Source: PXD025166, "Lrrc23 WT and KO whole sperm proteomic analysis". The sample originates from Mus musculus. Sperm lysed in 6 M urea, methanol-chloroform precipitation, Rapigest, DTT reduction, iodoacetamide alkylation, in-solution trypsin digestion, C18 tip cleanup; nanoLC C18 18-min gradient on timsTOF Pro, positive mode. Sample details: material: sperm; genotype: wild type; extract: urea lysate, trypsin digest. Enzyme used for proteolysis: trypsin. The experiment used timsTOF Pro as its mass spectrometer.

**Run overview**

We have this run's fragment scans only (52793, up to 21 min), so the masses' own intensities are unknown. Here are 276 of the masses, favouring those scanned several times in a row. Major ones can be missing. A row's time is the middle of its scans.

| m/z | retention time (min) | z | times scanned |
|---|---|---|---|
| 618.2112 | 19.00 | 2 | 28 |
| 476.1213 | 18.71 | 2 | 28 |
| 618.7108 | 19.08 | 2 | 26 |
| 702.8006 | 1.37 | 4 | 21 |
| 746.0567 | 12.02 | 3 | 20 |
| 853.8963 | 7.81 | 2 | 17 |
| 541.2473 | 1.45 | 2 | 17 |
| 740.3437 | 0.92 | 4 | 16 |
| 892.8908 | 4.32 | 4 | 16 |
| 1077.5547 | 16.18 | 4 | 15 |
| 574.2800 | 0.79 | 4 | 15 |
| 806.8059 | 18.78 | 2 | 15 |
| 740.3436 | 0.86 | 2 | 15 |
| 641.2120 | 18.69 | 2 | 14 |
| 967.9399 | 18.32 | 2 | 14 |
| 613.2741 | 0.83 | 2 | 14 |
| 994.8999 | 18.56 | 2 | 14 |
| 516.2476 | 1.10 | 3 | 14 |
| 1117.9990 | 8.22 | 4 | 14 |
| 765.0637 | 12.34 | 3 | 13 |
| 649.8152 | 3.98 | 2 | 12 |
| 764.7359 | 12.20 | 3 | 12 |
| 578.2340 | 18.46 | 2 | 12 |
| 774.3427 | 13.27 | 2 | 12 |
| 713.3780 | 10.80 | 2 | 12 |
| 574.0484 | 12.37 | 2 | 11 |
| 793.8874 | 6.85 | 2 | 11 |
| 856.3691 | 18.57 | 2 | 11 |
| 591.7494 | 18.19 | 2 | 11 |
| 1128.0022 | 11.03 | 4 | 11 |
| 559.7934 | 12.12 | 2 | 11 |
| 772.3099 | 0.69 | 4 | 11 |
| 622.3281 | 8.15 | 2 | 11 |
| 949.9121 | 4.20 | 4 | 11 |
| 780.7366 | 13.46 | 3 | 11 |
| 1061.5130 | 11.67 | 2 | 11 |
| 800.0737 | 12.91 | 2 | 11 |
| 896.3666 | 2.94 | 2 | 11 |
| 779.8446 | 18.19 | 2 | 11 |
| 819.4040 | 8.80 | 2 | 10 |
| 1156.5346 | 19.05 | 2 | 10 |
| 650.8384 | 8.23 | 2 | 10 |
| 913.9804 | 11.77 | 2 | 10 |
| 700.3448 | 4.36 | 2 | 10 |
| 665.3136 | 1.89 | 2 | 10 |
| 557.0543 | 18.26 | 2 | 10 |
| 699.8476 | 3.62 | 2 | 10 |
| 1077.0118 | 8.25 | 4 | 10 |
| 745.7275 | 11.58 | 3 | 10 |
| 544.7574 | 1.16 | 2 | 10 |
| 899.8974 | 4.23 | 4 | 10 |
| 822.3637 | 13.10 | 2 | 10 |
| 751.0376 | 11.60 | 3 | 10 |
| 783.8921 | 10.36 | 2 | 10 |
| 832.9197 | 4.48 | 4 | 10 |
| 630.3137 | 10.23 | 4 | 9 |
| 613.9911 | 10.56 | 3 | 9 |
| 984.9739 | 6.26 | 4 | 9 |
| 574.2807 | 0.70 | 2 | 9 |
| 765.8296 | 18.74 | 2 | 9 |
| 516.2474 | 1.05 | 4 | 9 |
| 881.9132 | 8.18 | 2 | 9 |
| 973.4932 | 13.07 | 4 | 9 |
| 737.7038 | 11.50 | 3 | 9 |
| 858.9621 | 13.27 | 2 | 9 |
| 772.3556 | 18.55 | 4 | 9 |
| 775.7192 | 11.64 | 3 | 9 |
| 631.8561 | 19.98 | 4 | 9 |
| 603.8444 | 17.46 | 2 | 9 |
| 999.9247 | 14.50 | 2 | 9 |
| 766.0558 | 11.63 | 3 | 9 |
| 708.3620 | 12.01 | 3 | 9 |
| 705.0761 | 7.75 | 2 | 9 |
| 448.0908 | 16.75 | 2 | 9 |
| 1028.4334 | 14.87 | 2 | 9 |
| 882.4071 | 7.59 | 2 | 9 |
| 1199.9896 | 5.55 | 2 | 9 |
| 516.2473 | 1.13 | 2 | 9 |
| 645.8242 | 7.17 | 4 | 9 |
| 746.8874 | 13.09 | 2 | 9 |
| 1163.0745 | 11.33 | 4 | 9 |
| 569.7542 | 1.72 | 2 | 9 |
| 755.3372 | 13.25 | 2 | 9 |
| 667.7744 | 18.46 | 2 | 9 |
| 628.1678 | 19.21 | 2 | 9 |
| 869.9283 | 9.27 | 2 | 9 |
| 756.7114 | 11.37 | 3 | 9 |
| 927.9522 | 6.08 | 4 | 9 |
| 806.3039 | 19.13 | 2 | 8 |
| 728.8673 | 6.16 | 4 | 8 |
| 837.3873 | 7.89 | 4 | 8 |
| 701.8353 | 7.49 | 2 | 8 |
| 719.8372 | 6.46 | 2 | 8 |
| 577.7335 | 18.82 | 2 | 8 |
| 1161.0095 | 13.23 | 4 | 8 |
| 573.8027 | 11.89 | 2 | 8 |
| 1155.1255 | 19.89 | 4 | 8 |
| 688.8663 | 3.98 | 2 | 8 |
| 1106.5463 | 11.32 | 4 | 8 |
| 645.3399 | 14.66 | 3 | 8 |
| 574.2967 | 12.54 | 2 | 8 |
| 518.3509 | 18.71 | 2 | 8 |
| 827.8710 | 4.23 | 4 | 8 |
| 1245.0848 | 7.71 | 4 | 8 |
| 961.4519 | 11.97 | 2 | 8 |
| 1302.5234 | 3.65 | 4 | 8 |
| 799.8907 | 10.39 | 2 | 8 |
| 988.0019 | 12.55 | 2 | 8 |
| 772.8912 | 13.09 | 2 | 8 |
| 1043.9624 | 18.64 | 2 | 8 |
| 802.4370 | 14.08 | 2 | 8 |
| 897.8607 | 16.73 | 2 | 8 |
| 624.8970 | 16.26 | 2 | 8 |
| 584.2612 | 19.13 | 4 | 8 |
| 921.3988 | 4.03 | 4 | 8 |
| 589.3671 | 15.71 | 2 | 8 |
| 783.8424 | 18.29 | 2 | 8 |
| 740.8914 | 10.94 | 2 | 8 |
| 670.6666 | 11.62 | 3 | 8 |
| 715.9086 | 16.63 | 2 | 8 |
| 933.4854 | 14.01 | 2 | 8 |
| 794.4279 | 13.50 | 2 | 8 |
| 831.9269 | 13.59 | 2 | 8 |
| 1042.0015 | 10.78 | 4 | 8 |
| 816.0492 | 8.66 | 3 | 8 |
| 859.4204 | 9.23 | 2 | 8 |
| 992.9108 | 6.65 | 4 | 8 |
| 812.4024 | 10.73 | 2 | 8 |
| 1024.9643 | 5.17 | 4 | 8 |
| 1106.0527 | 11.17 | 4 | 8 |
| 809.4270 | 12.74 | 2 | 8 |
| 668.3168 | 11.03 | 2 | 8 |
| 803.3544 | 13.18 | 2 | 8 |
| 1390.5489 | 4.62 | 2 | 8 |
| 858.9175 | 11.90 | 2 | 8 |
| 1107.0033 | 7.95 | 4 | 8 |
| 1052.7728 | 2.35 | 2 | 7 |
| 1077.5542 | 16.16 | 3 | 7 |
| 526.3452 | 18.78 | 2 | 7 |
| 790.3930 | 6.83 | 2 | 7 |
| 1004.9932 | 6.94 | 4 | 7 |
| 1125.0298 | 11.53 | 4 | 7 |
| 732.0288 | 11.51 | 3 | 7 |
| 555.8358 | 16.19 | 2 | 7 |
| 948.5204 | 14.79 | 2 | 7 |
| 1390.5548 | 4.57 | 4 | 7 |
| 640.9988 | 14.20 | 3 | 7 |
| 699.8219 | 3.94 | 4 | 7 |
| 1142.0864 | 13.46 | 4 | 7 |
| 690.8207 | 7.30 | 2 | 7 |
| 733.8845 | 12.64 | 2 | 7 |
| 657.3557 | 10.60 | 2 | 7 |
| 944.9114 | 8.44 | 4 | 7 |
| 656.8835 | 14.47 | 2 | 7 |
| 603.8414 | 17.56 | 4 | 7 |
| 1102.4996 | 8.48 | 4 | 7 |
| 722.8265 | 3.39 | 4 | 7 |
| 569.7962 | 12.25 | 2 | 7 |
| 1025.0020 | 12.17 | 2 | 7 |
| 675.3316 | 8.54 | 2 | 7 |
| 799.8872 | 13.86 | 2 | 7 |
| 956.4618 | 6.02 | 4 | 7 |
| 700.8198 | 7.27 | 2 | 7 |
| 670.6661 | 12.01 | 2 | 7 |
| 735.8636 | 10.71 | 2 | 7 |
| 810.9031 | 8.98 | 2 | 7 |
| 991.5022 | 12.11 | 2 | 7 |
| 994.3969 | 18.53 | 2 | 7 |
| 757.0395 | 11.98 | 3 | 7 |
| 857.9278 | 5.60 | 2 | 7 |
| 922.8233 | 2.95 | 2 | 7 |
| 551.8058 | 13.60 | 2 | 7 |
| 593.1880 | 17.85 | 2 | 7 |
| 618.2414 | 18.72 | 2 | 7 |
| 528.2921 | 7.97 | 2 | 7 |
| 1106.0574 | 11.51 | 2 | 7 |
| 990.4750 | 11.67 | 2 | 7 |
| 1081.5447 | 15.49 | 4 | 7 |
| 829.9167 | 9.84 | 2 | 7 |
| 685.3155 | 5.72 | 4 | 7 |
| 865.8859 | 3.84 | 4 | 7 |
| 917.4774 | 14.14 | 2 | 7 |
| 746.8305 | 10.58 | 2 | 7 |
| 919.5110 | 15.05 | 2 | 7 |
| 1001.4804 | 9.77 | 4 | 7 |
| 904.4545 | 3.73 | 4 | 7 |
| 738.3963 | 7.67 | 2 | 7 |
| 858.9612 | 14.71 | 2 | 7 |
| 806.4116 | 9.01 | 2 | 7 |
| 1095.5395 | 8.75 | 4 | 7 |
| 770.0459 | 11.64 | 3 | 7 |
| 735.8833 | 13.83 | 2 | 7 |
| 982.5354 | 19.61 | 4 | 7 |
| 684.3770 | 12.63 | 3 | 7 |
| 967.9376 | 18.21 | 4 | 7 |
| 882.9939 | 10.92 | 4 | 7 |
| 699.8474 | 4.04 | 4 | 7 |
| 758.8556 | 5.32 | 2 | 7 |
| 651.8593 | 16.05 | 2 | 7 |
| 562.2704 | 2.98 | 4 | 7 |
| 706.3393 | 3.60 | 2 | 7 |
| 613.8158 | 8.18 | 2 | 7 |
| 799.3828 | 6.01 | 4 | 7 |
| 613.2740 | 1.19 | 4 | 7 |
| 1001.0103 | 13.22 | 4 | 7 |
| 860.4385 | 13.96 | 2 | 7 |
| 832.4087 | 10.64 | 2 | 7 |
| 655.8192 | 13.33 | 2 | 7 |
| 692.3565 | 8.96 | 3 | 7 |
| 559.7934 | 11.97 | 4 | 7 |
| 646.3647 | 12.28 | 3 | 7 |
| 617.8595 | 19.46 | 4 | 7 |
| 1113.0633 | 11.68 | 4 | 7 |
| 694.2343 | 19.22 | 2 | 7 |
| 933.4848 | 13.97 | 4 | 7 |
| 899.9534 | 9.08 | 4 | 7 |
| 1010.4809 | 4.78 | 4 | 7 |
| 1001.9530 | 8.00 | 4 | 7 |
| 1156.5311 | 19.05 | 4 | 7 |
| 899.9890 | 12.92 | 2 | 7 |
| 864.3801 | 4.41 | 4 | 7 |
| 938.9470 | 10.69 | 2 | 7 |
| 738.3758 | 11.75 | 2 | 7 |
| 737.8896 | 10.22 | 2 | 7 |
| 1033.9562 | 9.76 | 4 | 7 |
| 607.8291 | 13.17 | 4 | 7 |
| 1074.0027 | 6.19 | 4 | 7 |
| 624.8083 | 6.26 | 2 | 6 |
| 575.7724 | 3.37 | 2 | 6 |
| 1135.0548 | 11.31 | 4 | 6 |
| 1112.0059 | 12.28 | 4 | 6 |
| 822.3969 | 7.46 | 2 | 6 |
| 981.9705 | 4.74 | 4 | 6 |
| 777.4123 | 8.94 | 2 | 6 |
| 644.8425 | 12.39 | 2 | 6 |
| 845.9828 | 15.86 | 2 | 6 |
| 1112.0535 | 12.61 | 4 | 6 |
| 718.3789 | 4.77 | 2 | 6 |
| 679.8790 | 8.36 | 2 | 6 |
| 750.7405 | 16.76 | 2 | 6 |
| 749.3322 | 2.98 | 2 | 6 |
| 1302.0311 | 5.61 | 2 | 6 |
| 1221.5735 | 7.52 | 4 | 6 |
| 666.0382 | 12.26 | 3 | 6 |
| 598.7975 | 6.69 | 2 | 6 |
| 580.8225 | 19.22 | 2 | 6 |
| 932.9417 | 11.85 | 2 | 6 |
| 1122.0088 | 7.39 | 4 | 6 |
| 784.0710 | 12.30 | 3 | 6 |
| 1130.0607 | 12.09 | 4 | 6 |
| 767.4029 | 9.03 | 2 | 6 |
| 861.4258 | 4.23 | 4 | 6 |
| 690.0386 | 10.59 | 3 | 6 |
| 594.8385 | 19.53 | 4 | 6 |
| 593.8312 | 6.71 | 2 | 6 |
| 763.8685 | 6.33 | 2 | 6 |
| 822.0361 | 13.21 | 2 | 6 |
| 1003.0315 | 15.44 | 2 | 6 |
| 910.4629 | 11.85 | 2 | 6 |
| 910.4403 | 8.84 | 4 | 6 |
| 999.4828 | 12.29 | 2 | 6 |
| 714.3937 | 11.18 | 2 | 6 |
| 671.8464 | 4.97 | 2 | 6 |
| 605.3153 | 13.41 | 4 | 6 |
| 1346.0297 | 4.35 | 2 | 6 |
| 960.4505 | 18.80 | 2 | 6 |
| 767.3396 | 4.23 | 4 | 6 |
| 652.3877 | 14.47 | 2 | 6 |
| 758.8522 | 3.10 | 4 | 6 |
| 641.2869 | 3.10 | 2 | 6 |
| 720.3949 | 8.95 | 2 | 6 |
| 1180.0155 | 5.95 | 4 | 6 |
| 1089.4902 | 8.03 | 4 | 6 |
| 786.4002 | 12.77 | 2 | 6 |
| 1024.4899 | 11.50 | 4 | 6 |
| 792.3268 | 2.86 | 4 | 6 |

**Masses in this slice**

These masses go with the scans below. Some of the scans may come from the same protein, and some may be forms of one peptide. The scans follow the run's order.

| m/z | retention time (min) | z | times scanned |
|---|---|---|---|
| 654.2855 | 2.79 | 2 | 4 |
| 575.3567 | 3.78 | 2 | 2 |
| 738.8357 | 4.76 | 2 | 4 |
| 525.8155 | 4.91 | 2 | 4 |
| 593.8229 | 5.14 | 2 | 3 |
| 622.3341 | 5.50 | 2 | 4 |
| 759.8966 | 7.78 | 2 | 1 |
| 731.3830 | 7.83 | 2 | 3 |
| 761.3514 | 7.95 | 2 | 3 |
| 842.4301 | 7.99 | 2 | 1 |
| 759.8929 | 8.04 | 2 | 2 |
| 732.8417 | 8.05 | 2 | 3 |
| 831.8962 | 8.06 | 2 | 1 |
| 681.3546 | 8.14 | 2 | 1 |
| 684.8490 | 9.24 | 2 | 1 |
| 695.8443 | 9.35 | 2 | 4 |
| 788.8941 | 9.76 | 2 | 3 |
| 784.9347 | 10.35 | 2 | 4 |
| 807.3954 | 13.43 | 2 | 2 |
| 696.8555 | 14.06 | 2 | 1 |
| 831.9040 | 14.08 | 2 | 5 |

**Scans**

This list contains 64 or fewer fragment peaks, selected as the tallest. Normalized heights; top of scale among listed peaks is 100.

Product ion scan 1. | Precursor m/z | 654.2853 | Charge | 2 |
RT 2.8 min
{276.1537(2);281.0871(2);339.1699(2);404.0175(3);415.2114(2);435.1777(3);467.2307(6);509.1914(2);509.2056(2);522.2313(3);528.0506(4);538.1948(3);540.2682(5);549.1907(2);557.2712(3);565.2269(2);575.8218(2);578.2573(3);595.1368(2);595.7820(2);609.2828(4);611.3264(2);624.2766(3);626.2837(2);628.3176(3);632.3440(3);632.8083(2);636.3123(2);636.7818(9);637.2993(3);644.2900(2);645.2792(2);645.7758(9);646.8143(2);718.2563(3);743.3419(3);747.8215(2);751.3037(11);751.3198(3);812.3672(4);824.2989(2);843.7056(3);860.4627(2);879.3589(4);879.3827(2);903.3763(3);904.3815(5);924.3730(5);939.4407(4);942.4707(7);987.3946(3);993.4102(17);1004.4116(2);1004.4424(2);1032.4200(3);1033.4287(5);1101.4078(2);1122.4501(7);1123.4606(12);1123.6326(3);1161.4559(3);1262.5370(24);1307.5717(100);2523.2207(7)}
Identified fragments: 276.1537 y2; 565.2269 y4; 751.3037 y5; 879.3589 y6; 993.4102 y7; 1122.4501 y8; 557.2712 b4; 743.3419 b5; 903.3763 b6; 1032.4200 b7; 1161.4559 b8; 645.2792 precursor-H2O^2+; 645.7758 precursor-NH3^2+; 1307.5717 precursor
Peptide call: [+57.0215]-KENQWC[+57.0215]EEK
Match probability: 55%
Next best: K[+57.0215]ENQWC[+57.0215]EEK [30%]
Too few site-determining ions to place the modification firmly.
From: S-phase kinase-associated protein 1 (Skp1, Q9WTX5)

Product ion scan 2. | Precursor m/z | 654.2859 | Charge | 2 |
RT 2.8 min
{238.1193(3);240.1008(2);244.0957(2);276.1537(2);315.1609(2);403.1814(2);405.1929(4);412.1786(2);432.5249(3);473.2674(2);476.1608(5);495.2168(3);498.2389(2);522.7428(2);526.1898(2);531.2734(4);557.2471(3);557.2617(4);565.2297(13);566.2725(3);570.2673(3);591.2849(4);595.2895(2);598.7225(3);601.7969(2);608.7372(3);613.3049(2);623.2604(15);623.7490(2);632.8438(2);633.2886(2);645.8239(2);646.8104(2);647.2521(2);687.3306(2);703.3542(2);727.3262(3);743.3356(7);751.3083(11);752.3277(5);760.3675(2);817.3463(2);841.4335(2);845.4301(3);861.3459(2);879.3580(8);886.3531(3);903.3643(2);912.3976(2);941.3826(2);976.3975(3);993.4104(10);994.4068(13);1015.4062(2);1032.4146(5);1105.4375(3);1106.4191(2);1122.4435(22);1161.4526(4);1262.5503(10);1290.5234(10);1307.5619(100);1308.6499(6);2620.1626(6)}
Identified fragments: 276.1537 y2; 405.1929 y3; 565.2297 y4; 751.3083 y5; 879.3580 y6; 993.4104 y7; 1122.4435 y8; 315.1609 b2; 557.2617 b4; 743.3356 b5; 903.3643 b6; 1032.4146 b7; 1161.4526 b8; 861.3459 y6-H2O; 976.3975 y7-NH3; 1105.4375 y8-NH3; 412.1786 b3-NH3; 886.3531 b6-NH3; 1015.4062 b7-NH3; 1307.5619 precursor
Peptide call: [+57.0215]-KENQWC[+57.0215]EEK
Match probability: 75%
Next best: K[+57.0215]ENQWC[+57.0215]EEK [15%]
Too few site-determining ions to place the modification firmly.
From: S-phase kinase-associated protein 1 (Skp1, Q9WTX5)

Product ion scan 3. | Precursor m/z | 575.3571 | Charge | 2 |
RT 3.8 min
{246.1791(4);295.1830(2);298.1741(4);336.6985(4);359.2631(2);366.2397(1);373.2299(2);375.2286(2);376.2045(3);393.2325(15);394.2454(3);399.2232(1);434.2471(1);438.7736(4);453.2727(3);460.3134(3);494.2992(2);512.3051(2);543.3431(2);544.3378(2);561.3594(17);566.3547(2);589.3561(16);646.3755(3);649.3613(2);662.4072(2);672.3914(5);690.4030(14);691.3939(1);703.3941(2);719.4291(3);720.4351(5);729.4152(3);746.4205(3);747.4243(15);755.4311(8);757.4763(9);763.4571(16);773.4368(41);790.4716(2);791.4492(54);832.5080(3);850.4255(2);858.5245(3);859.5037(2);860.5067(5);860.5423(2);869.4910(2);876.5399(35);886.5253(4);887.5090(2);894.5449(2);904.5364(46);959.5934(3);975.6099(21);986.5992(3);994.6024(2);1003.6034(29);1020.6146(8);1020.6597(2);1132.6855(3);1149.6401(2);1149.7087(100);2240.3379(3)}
Identified fragments: 246.1791 y2; 359.2631 y3; 460.3134 y4; 561.3594 y5; 757.4763 y7; 894.5449 y8; 393.2325 b3; 589.3561 b5; 295.1830 b5^2+; 690.4030 b6; 791.4492 b7; 904.5364 b8; 1003.6034 b9; 543.3431 y5-H2O; 544.3378 y5-NH3; 876.5399 y8-H2O; 438.7736 y8-H2O^2+; 975.6099 y9-H2O; 375.2286 b3-H2O; 376.2045 b3-NH3; 672.3914 b6-H2O; 336.6985 b6-H2O^2+; 773.4368 b7-H2O; 886.5253 b8-H2O; 887.5090 b8-NH3; 662.4072 a6; 763.4571 a7; 566.3547 precursor-H2O^2+; 1149.7087 precursor; 298.1741 int PVT; 399.2232 int PVTT; 512.3051 int PVTTL
Peptide call: RVHPVTTLVK
Match probability: 99%
Next best: n/a
From: L-lactate dehydrogenase C chain (Ldhc, P00342)

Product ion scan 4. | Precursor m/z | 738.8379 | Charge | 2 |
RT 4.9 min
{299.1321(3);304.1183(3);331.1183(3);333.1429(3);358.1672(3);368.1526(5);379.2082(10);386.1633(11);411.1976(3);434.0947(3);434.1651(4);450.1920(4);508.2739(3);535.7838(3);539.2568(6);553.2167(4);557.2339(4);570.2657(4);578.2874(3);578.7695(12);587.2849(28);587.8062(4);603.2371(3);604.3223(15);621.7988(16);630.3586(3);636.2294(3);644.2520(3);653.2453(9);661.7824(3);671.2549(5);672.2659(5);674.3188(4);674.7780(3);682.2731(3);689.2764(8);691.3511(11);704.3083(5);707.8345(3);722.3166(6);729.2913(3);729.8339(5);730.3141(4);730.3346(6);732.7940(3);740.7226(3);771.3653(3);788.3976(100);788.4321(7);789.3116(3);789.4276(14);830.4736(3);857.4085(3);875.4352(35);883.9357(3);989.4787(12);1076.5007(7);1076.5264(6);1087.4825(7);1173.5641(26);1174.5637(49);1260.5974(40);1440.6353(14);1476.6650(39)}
Identified fragments: 379.2082 y3; 604.3223 y5; 691.3511 y6; 788.3976 y7; 875.4352 y8; 989.4787 y9; 1076.5007 y10; 1173.5641 y11; 587.2849 y11^2+; 1260.5974 y12; 674.3188 y13^2+; 689.2764 b7; 578.2874 y11-H2O^2+; 578.7695 y11-NH3^2+; 621.7988 y12-H2O^2+; 671.2549 b7-H2O; 729.8339 precursor-H2O^2+; 1476.6650 precursor; 299.1321 int PSN; 386.1633 int SPSN; 730.3346 precursor-H2O^2+ isotope
Peptide call: ESSPSNSPSPQGFR
Match probability: 99%
Next best: n/a
From: Rab11 family-interacting protein 1 (Rab11fip1, Q9D620)

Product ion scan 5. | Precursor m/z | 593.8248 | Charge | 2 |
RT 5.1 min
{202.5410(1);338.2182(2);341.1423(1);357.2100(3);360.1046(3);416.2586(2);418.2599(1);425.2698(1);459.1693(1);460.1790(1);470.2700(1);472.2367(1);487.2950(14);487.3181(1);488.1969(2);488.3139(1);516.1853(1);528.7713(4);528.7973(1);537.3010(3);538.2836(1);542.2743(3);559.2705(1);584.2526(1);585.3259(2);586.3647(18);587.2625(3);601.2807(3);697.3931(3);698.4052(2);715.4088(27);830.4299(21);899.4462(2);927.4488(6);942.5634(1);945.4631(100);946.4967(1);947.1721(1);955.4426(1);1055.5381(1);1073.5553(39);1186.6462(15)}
Identified fragments: 416.2586 y3; 487.2950 y4; 586.3647 y5; 715.4088 y6; 830.4299 y7; 945.4631 y8; 1073.5553 y9; 357.2100 b3; 472.2367 b4; 601.2807 b5; 899.4462 b8; 470.2700 y4-NH3; 697.3931 y6-H2O; 927.4488 y8-H2O; 1055.5381 y9-H2O; 528.7713 y9-NH3^2+; 584.2526 b5-NH3; 360.1046 int DDE; 459.1693 int DDEV; 488.1969 int KDDE
Peptide call: LKDDEVAQLR
Match probability: 99%
Next best: n/a
From: L-lactate dehydrogenase B chain (Ldhb, P16125)

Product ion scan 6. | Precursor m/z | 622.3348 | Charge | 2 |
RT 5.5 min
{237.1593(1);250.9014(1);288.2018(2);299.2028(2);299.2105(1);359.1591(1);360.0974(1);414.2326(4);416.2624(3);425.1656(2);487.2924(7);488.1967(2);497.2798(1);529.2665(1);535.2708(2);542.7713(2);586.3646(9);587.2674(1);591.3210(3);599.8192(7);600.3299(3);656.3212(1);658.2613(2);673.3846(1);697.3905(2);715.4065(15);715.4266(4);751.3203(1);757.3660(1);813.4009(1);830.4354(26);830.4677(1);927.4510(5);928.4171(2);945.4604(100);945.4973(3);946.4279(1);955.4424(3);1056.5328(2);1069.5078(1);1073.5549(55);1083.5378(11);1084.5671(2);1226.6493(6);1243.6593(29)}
Against scan 5, this peptide measures about 57.02 Da heavier. The peaks in common include scan 5's y3, y4, y5, y6, y7, y8 and y9. Moved by the same mass: scan 5's b3 to 414.2326, b4 to 529.2665.
Identified fragments: 288.2018 y2; 416.2624 y3; 487.2924 y4; 586.3646 y5; 715.4065 y6; 830.4354 y7; 945.4604 y8; 1073.5549 y9; 299.2105 b2; 414.2326 b3; 529.2665 b4; 757.3660 b6; 535.2708 b9^2+; 697.3905 y6-H2O; 813.4009 y7-NH3; 927.4510 y8-H2O; 1056.5328 y9-NH3; 1243.6593 precursor; 488.1967 int KDDE
Peptide call: [+57.0215]-LKDDEVAQLR
Match probability: 85%
Next best: n/a
From: L-lactate dehydrogenase B chain (Ldhb, P16125)

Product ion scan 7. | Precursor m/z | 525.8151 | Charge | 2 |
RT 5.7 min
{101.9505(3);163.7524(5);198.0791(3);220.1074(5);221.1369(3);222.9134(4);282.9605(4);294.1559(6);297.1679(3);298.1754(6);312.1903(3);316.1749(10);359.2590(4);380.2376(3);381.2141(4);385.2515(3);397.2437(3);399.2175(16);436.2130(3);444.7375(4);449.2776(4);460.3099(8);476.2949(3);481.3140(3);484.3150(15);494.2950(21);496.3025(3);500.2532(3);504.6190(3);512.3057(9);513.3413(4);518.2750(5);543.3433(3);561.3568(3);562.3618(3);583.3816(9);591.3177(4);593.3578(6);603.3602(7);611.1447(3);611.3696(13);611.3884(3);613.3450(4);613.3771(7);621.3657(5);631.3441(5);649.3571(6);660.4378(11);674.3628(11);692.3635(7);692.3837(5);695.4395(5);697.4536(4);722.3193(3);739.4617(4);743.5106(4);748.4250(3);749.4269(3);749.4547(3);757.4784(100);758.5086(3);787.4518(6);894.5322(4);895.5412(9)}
Compared with scan 3, this peptide measures about 99.08 Da lighter. The peaks in common include that scan's y3, y4, y5, y7 and y8. Moved by the same mass: scan 3's b3 to 294.1559 (b2 here), b6 to 591.3177 (b5 here), b7 to 692.3635 (b6 here).
Identified fragments: 359.2590 y3; 460.3099 y4; 561.3568 y5; 660.4378 y6; 757.4784 y7; 894.5322 y8; 294.1559 b2; 591.3177 b5; 692.3635 b6; 543.3433 y5-H2O; 739.4617 y7-H2O; 674.3628 b6-H2O; 787.4518 b7-H2O; 298.1754 int PVT; 512.3057 int PVTTL; 611.3696 int PVTTLV
Peptide call: [+57.0215]-VHPVTTLVK
Match probability: 90%
Next best: n/a
From: L-lactate dehydrogenase C chain (Ldhc, P00342)

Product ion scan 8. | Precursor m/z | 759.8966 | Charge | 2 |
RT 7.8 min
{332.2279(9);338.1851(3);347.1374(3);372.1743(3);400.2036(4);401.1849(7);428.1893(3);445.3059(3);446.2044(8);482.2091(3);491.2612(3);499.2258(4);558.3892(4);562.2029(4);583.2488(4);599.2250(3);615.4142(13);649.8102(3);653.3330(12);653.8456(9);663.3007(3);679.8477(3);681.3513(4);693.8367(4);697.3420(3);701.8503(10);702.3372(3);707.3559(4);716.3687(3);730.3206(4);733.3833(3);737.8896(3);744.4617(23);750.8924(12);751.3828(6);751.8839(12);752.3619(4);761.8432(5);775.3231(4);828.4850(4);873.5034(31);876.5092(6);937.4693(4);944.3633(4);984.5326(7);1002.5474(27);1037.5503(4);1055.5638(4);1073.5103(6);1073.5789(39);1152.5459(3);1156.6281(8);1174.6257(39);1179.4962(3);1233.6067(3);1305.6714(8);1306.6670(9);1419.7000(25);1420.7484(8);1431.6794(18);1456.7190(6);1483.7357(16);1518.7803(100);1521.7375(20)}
Identified fragments: 332.2279 y2; 445.3059 y3; 558.3892 y4; 615.4142 y5; 744.4617 y6; 873.5034 y7; 1002.5474 y8; 1073.5789 y9; 1174.6257 y10; 1305.6714 y11; 653.3330 y11^2+; 1419.7000 y12; 446.2044 b4; 775.3231 b7; 984.5326 y8-H2O; 1055.5638 y9-H2O; 1156.6281 y10-H2O; 701.8503 y12-NH3^2+; 428.1893 b4-H2O; 499.2258 b5-H2O; 944.3633 b9-NH3; 750.8924 precursor-H2O^2+; 751.3828 precursor-NH3^2+; 1518.7803 precursor; 347.1374 int NMT; 1306.6670 y11 isotope
Peptide call: VNMTAEEEGLLK[+57.0215]K
Match probability: 70%
Next best: VNMTAEEEGLLKK[+57.0215] [5%]
Too few site-determining ions to place the modification firmly.
From: L-lactate dehydrogenase C chain (Ldhc, P00342), if the peptide is right

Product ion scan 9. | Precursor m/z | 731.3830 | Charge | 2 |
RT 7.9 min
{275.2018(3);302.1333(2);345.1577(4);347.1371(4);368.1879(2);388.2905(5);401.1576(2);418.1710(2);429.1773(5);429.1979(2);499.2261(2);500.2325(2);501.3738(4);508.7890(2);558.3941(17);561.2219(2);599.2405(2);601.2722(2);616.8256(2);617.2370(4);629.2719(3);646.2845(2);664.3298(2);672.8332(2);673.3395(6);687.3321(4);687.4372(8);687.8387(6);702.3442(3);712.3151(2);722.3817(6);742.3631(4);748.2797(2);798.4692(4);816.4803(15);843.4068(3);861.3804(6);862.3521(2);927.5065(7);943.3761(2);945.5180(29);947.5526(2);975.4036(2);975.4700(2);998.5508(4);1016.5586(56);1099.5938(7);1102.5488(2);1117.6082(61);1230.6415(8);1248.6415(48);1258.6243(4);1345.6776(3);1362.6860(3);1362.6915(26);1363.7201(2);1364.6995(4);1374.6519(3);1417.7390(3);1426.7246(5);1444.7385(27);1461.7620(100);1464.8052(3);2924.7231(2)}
Identified fragments: 388.2905 y3; 501.3738 y4; 558.3941 y5; 687.4372 y6; 816.4803 y7; 945.5180 y8; 1016.5586 y9; 1117.6082 y10; 1248.6415 y11; 1362.6915 y12; 345.1577 b3; 646.2845 b6; 798.4692 y7-H2O; 927.5065 y8-H2O; 998.5508 y9-H2O; 1099.5938 y10-H2O; 1230.6415 y11-H2O; 673.3395 y12-NH3^2+; 429.1773 b4-NH3; 499.2261 b5-H2O; 943.3761 b9-H2O; 722.3817 precursor-H2O^2+; 1461.7620 precursor; 302.1333 int TAE; 347.1371 int NMT; 418.1710 int NMTA; 429.1979 int EEGL
Peptide call: VNMTAEEEGLLKK
Match probability: 99%
Next best: n/a
From: L-lactate dehydrogenase C chain (Ldhc, P00342)

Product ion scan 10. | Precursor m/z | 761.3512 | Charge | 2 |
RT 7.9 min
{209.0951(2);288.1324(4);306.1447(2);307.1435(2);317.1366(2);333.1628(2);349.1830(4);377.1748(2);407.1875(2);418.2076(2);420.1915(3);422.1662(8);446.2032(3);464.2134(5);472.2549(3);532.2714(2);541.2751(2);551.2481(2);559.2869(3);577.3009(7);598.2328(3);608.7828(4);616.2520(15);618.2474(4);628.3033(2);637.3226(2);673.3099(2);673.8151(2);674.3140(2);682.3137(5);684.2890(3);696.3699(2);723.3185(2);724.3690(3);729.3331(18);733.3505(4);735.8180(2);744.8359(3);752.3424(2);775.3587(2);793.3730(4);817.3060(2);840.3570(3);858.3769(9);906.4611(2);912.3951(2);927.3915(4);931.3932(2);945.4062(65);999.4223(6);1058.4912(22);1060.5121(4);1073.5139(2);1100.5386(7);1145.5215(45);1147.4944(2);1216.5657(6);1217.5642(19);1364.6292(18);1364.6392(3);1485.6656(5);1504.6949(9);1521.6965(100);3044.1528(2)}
Identified fragments: 422.1662 y3; 616.2520 y4; 729.3331 y5; 858.3769 y6; 945.4062 y7; 1058.4912 y8; 1145.5215 y9; 1216.5657 y10; 608.7828 y10^2+; 682.3137 y11^2+; 306.1447 b3; 377.1748 b4; 464.2134 b5; 577.3009 b6; 793.3730 b8; 906.4611 b9; 1100.5386 b10; 598.2328 y4-H2O; 840.3570 y6-H2O; 927.3915 y7-H2O; 673.3099 y11-H2O^2+; 673.8151 y11-NH3^2+; 288.1324 b3-H2O; 446.2032 b5-H2O; 559.2869 b6-H2O; 775.3587 b8-H2O; 752.3424 precursor-H2O^2+; 1521.6965 precursor; 674.3140 y11-NH3^2+ isotope
Peptide call: GTFASLSELH[+57.0215]C[+57.0215]DK
Match probability: 90%
Next best: n/a
From: Hemoglobin subunit beta-1 (Hbb-b1, P02088) (or a close relative)

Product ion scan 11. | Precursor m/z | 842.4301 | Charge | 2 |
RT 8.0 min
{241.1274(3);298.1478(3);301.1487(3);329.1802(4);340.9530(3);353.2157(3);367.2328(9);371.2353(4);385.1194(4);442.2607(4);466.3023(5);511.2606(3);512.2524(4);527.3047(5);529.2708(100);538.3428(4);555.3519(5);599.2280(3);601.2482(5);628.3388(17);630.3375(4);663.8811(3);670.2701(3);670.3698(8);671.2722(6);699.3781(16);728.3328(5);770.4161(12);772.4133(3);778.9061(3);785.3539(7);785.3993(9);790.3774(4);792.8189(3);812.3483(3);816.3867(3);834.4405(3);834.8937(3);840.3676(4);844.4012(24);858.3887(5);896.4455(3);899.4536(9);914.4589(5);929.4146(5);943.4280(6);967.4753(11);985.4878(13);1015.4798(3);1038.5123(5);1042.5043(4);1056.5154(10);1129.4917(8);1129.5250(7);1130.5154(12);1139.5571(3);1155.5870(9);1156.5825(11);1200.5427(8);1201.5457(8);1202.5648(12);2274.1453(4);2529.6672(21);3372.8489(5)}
Identified fragments: none made
Peptide call: no reliable match

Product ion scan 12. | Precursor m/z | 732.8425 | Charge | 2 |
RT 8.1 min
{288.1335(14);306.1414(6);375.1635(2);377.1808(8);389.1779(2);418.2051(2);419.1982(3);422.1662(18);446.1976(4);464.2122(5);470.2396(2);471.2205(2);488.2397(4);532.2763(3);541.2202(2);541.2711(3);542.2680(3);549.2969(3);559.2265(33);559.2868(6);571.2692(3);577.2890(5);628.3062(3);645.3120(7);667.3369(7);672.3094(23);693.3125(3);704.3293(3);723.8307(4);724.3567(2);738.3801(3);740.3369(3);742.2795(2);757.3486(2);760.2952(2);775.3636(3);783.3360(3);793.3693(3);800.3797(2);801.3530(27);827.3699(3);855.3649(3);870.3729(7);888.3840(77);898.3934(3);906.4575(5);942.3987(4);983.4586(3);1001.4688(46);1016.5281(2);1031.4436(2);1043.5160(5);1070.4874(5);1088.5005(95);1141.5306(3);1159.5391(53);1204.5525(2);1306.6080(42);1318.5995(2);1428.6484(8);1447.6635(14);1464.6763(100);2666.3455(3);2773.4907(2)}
Relative to scan 10, the neutral mass is about 57.02 Da lighter. Recurring here: that scan's b3, b4, b5, b6, b8, b9 and y3. Moved by the same mass: that scan's b10 to 1043.5160, y4 to 559.2265, y5 to 672.3094, y6 to 801.3530, y7 to 888.3840.
Identified fragments: 422.1662 y3; 559.2265 y4; 672.3094 y5; 801.3530 y6; 888.3840 y7; 1001.4688 y8; 1088.5005 y9; 1159.5391 y10; 1306.6080 y11; 704.3293 y12^2+; 306.1414 b3; 377.1808 b4; 464.2122 b5; 577.2890 b6; 793.3693 b8; 906.4575 b9; 1043.5160 b10; 541.2202 y4-H2O; 783.3360 y6-H2O; 870.3729 y7-H2O; 983.4586 y8-H2O; 1070.4874 y9-H2O; 1141.5306 y10-H2O; 571.2692 y10-H2O^2+; 288.1335 b3-H2O; 446.1976 b5-H2O; 559.2868 b6-H2O; 775.3636 b8-H2O; 549.2969 a6; 723.8307 precursor-H2O^2+; 1464.6763 precursor
Peptide call: GTFASLSELHC[+57.0215]DK
Match probability: 99%
Next best: n/a
From: Hemoglobin subunit beta-1 (Hbb-b1, P02088) (or a close relative)

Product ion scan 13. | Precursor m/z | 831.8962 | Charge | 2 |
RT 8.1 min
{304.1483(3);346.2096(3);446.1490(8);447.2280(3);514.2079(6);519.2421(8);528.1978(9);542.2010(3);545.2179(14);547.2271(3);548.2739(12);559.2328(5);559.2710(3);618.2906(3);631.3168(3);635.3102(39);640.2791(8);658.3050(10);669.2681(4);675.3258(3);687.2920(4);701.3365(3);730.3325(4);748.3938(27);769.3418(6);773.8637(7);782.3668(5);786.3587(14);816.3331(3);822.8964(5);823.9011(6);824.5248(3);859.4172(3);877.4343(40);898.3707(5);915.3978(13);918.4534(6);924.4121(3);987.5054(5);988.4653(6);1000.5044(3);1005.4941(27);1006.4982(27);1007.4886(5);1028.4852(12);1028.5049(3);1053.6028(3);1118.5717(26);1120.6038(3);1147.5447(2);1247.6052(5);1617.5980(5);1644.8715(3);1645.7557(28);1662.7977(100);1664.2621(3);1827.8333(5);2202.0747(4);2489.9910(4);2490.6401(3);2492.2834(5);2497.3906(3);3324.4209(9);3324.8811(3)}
Identified fragments: 447.2280 y4; 548.2739 y5; 635.3102 y6; 748.3938 y7; 877.4343 y8; 1005.4941 y9; 1118.5717 y10; 1247.6052 y11; 782.3668 y14^2+; 545.2179 b5; 658.3050 b6; 786.3587 b7; 915.3978 b8; 1028.4852 b9; 618.2906 y6-NH3; 859.4172 y8-H2O; 988.4653 y9-NH3; 730.3325 y13-NH3^2+; 773.8637 y14-NH3^2+; 528.1978 b5-NH3; 769.3418 b7-NH3; 898.3707 b8-NH3; 822.8964 precursor-H2O^2+; 446.1490 int SDNE; 1006.4982 y9 isotope
Peptide call: VSDNELQELSTQGSR
Match probability: 99%
Next best: n/a
From: Clusterin (Clu, Q06890)

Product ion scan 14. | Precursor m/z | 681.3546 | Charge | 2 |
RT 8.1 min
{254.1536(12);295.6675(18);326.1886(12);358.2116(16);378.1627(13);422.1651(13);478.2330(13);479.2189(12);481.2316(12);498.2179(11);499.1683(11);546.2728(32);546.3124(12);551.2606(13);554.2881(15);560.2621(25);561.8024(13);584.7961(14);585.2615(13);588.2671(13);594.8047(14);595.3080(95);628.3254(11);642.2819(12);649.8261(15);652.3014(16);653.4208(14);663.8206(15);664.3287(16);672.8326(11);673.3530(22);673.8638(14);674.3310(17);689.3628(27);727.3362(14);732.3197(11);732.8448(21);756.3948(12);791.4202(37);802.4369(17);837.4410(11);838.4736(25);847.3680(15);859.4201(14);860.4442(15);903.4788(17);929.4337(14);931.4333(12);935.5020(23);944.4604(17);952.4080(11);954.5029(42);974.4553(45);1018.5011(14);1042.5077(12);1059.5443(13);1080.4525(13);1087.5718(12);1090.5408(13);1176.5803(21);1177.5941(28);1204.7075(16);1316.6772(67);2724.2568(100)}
Identified fragments: 689.3628 y5; 802.4369 y6; 903.4788 y7; 1018.5011 y8; 1176.5803 y10; 560.2621 b5; 673.3530 b6; 859.4201 b7; 974.4553 b8; 326.1886 b3-H2O; 479.2189 b8-NH3^2+; 672.8326 precursor-NH3^2+
Peptide call: [+57.0215]-KSADTLWDIQK
Match probability: 45%
Next best: K[+57.0215]SADTLWDIQK [45%]
Too few site-determining ions to place the modification firmly.
From: L-lactate dehydrogenase B chain (Ldhb, P16125)

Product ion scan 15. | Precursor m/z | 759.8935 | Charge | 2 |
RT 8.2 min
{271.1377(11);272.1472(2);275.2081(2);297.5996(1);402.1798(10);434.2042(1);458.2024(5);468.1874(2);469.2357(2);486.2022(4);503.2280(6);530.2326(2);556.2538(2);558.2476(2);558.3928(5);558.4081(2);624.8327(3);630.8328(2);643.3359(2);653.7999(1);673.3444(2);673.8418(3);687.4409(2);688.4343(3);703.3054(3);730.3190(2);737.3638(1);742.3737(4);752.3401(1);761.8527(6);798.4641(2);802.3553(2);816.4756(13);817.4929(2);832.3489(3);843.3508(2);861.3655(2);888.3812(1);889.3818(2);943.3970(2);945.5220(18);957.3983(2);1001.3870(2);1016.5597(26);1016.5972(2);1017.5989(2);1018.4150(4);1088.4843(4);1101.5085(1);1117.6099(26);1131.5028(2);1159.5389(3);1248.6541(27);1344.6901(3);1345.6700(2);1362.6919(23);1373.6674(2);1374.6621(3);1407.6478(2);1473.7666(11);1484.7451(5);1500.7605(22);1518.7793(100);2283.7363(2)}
Relative to scan 9, this peptide measures about 57.02 Da heavier. Shared peaks include scan 9's y5, y6, y7, y8, y9, y10, y11 and y12. Shifted by that mass: scan 9's b3 to 402.1798, b6 to 703.3054.
Identified fragments: 275.2081 y2; 558.3928 y5; 687.4409 y6; 816.4756 y7; 945.5220 y8; 1016.5597 y9; 1117.6099 y10; 1248.6541 y11; 624.8327 y11^2+; 1362.6919 y12; 271.1377 b2; 402.1798 b3; 503.2280 b4; 703.3054 b6; 832.3489 b7; 1018.4150 b9; 1131.5028 b10; 798.4641 y7-H2O; 1344.6901 y12-H2O; 1345.6700 y12-NH3; 673.3444 y12-NH3^2+; 486.2022 b4-NH3; 556.2538 b5-H2O; 1001.3870 b9-NH3; 1518.7793 precursor; 673.8418 y12-NH3^2+ isotope
Peptide call: [+57.0215]-VNMTAEEEGLLKK
Match probability: 80%
Next best: n/a
From: L-lactate dehydrogenase C chain (Ldhc, P00342), if the peptide is right

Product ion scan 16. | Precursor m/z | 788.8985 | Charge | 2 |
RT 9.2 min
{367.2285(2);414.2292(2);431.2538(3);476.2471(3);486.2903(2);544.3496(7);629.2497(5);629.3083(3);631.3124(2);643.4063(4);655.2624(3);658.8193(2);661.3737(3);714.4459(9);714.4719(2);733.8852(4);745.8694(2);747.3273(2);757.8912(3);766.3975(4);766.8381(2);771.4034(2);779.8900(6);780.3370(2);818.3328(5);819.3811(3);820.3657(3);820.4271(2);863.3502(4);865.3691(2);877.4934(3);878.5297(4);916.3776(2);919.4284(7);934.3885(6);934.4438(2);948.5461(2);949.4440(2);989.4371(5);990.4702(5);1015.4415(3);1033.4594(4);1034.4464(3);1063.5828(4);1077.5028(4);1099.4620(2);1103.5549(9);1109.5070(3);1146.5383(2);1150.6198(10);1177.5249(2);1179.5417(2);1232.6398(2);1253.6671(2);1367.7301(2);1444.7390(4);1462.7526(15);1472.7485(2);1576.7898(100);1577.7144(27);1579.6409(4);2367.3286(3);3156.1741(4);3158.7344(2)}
Identified fragments: 431.2538 y4; 544.3496 y5; 643.4063 y6; 714.4459 y7; 948.5461 y9; 1063.5828 y10; 1150.6198 y11; 1462.7526 y15; 629.2497 b7; 863.3502 b9; 934.3885 b10; 1033.4594 b11; 1146.5383 b12; 414.2292 y4-NH3; 1444.7390 y15-H2O; 916.3776 b10-H2O; 1015.4415 b11-H2O; 779.8900 precursor-H2O^2+; 1576.7898 precursor
Peptide call: [+57.0215]-GPGGTSDAYAVIQVGK
Match probability: 90%
Next best: n/a
From: Rab11 family-interacting protein 1 (Rab11fip1, Q9D620)

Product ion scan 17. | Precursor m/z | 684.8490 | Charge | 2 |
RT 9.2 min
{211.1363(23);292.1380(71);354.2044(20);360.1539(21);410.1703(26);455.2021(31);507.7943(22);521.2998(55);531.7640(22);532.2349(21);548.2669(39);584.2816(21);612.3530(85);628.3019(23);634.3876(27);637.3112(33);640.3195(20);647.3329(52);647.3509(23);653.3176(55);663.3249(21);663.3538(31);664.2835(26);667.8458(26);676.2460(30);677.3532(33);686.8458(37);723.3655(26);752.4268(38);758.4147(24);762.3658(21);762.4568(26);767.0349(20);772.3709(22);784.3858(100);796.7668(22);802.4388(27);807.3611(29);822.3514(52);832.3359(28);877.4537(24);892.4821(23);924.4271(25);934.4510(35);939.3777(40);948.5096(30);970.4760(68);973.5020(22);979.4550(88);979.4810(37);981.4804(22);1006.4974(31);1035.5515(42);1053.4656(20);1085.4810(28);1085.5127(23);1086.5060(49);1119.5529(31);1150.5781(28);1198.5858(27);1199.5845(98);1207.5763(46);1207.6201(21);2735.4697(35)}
Identified fragments: 548.2669 y5; 647.3329 y6; 784.3858 y7; 970.4760 y8; 1085.5127 y9; 1198.5858 y10; 892.4821 b7; 1006.4974 b8
Peptide call: [+57.0215]-ILDWHVANTDK
Match probability: 65%
Next best: n/a
From: Transaldolase (Taldo1, Q93092), if the peptide is right

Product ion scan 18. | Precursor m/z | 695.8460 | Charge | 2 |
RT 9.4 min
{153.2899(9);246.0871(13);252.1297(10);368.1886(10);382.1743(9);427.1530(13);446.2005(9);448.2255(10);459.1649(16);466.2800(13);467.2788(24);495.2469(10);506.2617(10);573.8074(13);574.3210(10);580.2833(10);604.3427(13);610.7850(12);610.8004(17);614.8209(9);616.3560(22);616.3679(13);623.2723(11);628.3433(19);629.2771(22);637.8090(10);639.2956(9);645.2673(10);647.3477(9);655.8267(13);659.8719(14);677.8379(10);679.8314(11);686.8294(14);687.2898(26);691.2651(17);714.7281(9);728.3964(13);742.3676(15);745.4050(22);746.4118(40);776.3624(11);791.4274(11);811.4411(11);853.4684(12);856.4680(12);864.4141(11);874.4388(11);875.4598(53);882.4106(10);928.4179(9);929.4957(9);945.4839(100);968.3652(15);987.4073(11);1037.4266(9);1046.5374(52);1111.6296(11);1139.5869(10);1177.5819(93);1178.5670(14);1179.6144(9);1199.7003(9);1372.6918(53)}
Relative to scan 9, this peptide measures about 71.07 Da lighter. Shifted by that mass: that scan's y6 to 616.3679 (y5 here), y7 to 745.4050 (y6 here), y8 to 874.4388 (y7 here), y9 to 945.4839 (y8 here), y10 to 1046.5374 (y9 here).
Identified fragments: 616.3679 y5; 745.4050 y6; 874.4388 y7; 945.4839 y8; 1046.5374 y9; 1177.5819 y10; 446.2005 b4; 728.3964 y6-NH3; 580.2833 y10-H2O^2+; 637.8090 y11-NH3^2+; 686.8294 precursor-H2O^2+
Peptide call: VNMTAEEE[+57.0215]GLLK
Match probability: 65%
Next best: n/a
From: L-lactate dehydrogenase C chain (Ldhc, P00342), if the peptide is right

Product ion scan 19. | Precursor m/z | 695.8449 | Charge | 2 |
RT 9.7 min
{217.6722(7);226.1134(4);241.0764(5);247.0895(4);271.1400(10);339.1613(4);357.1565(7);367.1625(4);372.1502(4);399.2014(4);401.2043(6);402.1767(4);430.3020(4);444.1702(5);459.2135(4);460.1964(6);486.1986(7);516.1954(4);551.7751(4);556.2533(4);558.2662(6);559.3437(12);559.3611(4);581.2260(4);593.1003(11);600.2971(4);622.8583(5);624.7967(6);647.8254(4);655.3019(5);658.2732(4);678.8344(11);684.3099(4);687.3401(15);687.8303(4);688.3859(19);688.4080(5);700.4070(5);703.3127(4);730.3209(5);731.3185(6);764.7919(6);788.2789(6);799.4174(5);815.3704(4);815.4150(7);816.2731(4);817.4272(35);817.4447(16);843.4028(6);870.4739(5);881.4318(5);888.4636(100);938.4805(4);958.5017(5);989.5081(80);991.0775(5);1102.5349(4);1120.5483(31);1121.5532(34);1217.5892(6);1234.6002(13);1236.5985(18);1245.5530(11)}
Identified fragments: 430.3020 y4; 559.3437 y5; 688.3859 y6; 817.4272 y7; 888.4636 y8; 989.5081 y9; 1120.5483 y10; 1234.6002 y11; 271.1400 b2; 402.1767 b3; 703.3127 b6; 799.4174 y7-H2O; 1102.5349 y10-H2O; 551.7751 y10-H2O^2+; 486.1986 b4-NH3; 556.2533 b5-H2O; 687.3401 precursor-NH3^2+; 1121.5532 y10 isotope
Peptide call: [+57.0215]-VNMTAEEEGLLK
Match probability: 85%
Next best: n/a
From: L-lactate dehydrogenase C chain (Ldhc, P00342)

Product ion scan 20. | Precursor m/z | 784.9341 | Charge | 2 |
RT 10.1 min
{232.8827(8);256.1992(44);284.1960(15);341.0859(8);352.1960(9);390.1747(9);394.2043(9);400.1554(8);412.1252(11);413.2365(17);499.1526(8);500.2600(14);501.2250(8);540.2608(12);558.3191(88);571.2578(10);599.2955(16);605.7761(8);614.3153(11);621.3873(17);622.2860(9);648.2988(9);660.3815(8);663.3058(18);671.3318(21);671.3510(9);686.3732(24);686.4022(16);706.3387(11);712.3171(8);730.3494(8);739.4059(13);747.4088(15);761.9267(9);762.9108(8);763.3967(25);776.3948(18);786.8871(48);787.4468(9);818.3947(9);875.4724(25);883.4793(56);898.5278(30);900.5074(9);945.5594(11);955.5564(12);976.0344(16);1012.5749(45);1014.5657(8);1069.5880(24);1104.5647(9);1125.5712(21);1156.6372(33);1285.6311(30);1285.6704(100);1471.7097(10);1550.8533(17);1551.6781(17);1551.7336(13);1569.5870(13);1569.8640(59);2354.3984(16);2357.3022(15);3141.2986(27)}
Identified fragments: 558.3191 y6; 686.3732 y7; 898.5278 y9; 955.5564 y10; 1012.5749 y11; 1069.5880 y12; 1156.6372 y13; 1285.6704 y14; 284.1960 b2; 413.2365 b3; 500.2600 b4; 614.3153 b6; 671.3318 b7; 883.4793 b9; 256.1992 a2
Peptide call: [+57.0215]-LLESGGGLVQPGGSLK
Match probability: 70%
Next best: n/a
From: Ig heavy chain V region J539 (P01810), if the peptide is right

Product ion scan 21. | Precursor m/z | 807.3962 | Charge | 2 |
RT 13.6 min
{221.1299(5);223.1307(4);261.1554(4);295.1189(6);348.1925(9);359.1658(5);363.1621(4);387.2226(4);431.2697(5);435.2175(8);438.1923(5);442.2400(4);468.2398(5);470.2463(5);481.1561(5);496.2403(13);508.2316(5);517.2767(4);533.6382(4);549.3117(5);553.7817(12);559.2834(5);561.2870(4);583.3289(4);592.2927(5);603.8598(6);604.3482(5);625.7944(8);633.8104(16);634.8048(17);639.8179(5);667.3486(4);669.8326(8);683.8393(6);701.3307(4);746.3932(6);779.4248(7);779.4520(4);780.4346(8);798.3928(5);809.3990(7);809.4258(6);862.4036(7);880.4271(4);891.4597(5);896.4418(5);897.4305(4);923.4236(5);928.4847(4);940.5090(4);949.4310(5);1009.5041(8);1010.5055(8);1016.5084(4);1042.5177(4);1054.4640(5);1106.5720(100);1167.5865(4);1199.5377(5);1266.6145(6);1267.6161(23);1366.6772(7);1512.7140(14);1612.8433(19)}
Identified fragments: 496.2403 y4; 779.4248 y7; 1009.5041 y9; 1106.5720 y10; 553.7817 y10^2+; 1266.6145 y11; 633.8104 y11^2+; 1512.7140 y13; 348.1925 b3; 508.2316 b4; 891.4597 y8-NH3; 221.1299 a2; 798.3928 precursor-H2O^2+; 1010.5055 y9 isotope
Peptide call: TFVC[+57.0215]PTEIVAFSDK
Match probability: 75%
Next best: n/a
From: Thioredoxin-dependent peroxide reductase, mitochondrial (Prdx3, P20108), if the peptide is right

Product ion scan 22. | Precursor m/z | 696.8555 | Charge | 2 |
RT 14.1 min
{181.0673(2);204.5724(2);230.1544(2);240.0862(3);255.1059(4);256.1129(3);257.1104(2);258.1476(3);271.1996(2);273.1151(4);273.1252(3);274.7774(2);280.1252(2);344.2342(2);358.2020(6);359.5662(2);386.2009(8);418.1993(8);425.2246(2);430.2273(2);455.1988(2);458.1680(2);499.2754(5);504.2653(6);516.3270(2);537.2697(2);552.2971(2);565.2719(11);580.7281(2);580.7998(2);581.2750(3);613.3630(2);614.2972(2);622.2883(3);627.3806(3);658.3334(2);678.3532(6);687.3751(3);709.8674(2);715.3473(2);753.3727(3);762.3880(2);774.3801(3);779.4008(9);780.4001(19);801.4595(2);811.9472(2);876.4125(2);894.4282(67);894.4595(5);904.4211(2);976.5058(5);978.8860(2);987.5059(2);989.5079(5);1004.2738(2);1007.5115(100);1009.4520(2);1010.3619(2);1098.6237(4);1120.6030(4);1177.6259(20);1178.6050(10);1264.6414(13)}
Identified fragments: 418.1993 y3; 565.2719 y4; 678.3532 y5; 779.4008 y6; 894.4282 y7; 1007.5115 y8; 504.2653 y8^2+; 1120.6030 y9; 1177.6259 y10; 1264.6414 y11; 273.1151 b3; 386.2009 b4; 762.3880 y6-NH3; 876.4125 y7-H2O; 989.5079 y8-H2O; 552.2971 y9-NH3^2+; 580.7998 y10-NH3^2+; 255.1059 b3-H2O
Peptide call: [+57.0215]-ASGIIDTLFQDR
Match probability: 85%
Next best: n/a
From: Clusterin (Clu, Q06890)

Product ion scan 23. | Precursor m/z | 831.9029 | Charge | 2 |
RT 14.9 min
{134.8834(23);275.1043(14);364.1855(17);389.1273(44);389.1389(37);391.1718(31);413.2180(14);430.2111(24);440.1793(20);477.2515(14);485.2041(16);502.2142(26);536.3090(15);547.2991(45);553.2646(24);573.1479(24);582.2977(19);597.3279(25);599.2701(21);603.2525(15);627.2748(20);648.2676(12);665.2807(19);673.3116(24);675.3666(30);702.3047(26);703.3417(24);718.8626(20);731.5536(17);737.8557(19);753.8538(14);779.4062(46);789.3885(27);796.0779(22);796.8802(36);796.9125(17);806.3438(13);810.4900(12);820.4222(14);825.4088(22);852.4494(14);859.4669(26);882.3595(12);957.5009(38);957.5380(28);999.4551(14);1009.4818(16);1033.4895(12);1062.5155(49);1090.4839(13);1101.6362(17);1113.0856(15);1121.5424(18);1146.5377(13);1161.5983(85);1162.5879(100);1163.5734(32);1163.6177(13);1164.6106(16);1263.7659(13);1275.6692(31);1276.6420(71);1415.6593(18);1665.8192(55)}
Identified fragments: 536.3090 y4; 779.4062 y6; 1161.5983 y9; 389.1273 b3; 502.2142 b4; 599.2701 b5; 999.4551 b8
Peptide call: [+57.0215]-TDDIPVWDQEFLK
Match probability: 60%
Next best: n/a
From: S-phase kinase-associated protein 1 (Skp1, Q9WTX5), if the peptide is right

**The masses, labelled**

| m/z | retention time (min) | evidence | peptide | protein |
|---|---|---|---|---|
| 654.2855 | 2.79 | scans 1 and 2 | [+57.0215]-KENQWC[+57.0215]EEK (site uncertain) | Skp1 |
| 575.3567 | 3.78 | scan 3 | RVHPVTTLVK | Ldhc |
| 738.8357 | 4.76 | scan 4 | ESSPSNSPSPQGFR | Rab11fip1 |
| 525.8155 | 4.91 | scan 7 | [+57.0215]-VHPVTTLVK | Ldhc |
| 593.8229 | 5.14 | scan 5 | LKDDEVAQLR | Ldhb |
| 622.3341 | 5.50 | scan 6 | [+57.0215]-LKDDEVAQLR | Ldhb |
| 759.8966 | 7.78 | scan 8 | VNMTAEEEGLLK[+57.0215]K (uncertain) | Ldhc, if the peptide is right |
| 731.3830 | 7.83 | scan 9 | VNMTAEEEGLLKK | Ldhc |
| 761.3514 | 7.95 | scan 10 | GTFASLSELH[+57.0215]C[+57.0215]DK | Hbb-b1 (or a close relative) |
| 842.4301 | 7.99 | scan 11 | not assigned | - |
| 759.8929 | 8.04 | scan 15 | [+57.0215]-VNMTAEEEGLLKK (uncertain) | Ldhc, if the peptide is right |
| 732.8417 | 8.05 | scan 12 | GTFASLSELHC[+57.0215]DK | Hbb-b1 (or a close relative) |
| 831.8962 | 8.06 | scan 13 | VSDNELQELSTQGSR | Clu |
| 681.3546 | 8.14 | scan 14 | [+57.0215]-KSADTLWDIQK (site uncertain) | Ldhb |
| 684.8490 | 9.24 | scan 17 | [+57.0215]-ILDWHVANTDK (uncertain) | Taldo1, if the peptide is right |
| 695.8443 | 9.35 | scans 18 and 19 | [+57.0215]-VNMTAEEEGLLK | Ldhc |
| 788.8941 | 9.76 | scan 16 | [+57.0215]-GPGGTSDAYAVIQVGK | Rab11fip1 |
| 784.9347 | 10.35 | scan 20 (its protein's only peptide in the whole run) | [+57.0215]-LLESGGGLVQPGGSLK (uncertain) | Ig heavy chain V region J539 (P01810), if the peptide is right (rests on one peptide) |
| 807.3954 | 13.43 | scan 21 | TFVC[+57.0215]PTEIVAFSDK (uncertain) | Prdx3, if the peptide is right |
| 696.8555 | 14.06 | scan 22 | [+57.0215]-ASGIIDTLFQDR | Clu |
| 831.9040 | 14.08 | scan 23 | [+57.0215]-TDDIPVWDQEFLK (uncertain) | Skp1, if the peptide is right |

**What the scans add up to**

- Scans 3, 7, 9 and 19: 4 peptides of L-lactate dehydrogenase C chain (Ldhc, P00342). These scans cover residues 269-278 and 306-318 of its 332 residues. Scans 8, 15 and 18 may belong here too.
- Scans 4 and 16: 2 peptides of Rab11 family-interacting protein 1 (Rab11fip1, Q9D620). These scans cover residues 34-49 and 338-351 of its 645 residues.
- Scans 5, 6 and 14: 2 peptides of L-lactate dehydrogenase B chain (Ldhb, P16125). These scans cover residues 309-329 of its 334 residues.
- Scans 13 and 22: 2 peptides of Clusterin (Clu, Q06890). These scans cover residues 25-39 and 182-193 of its 448 residues.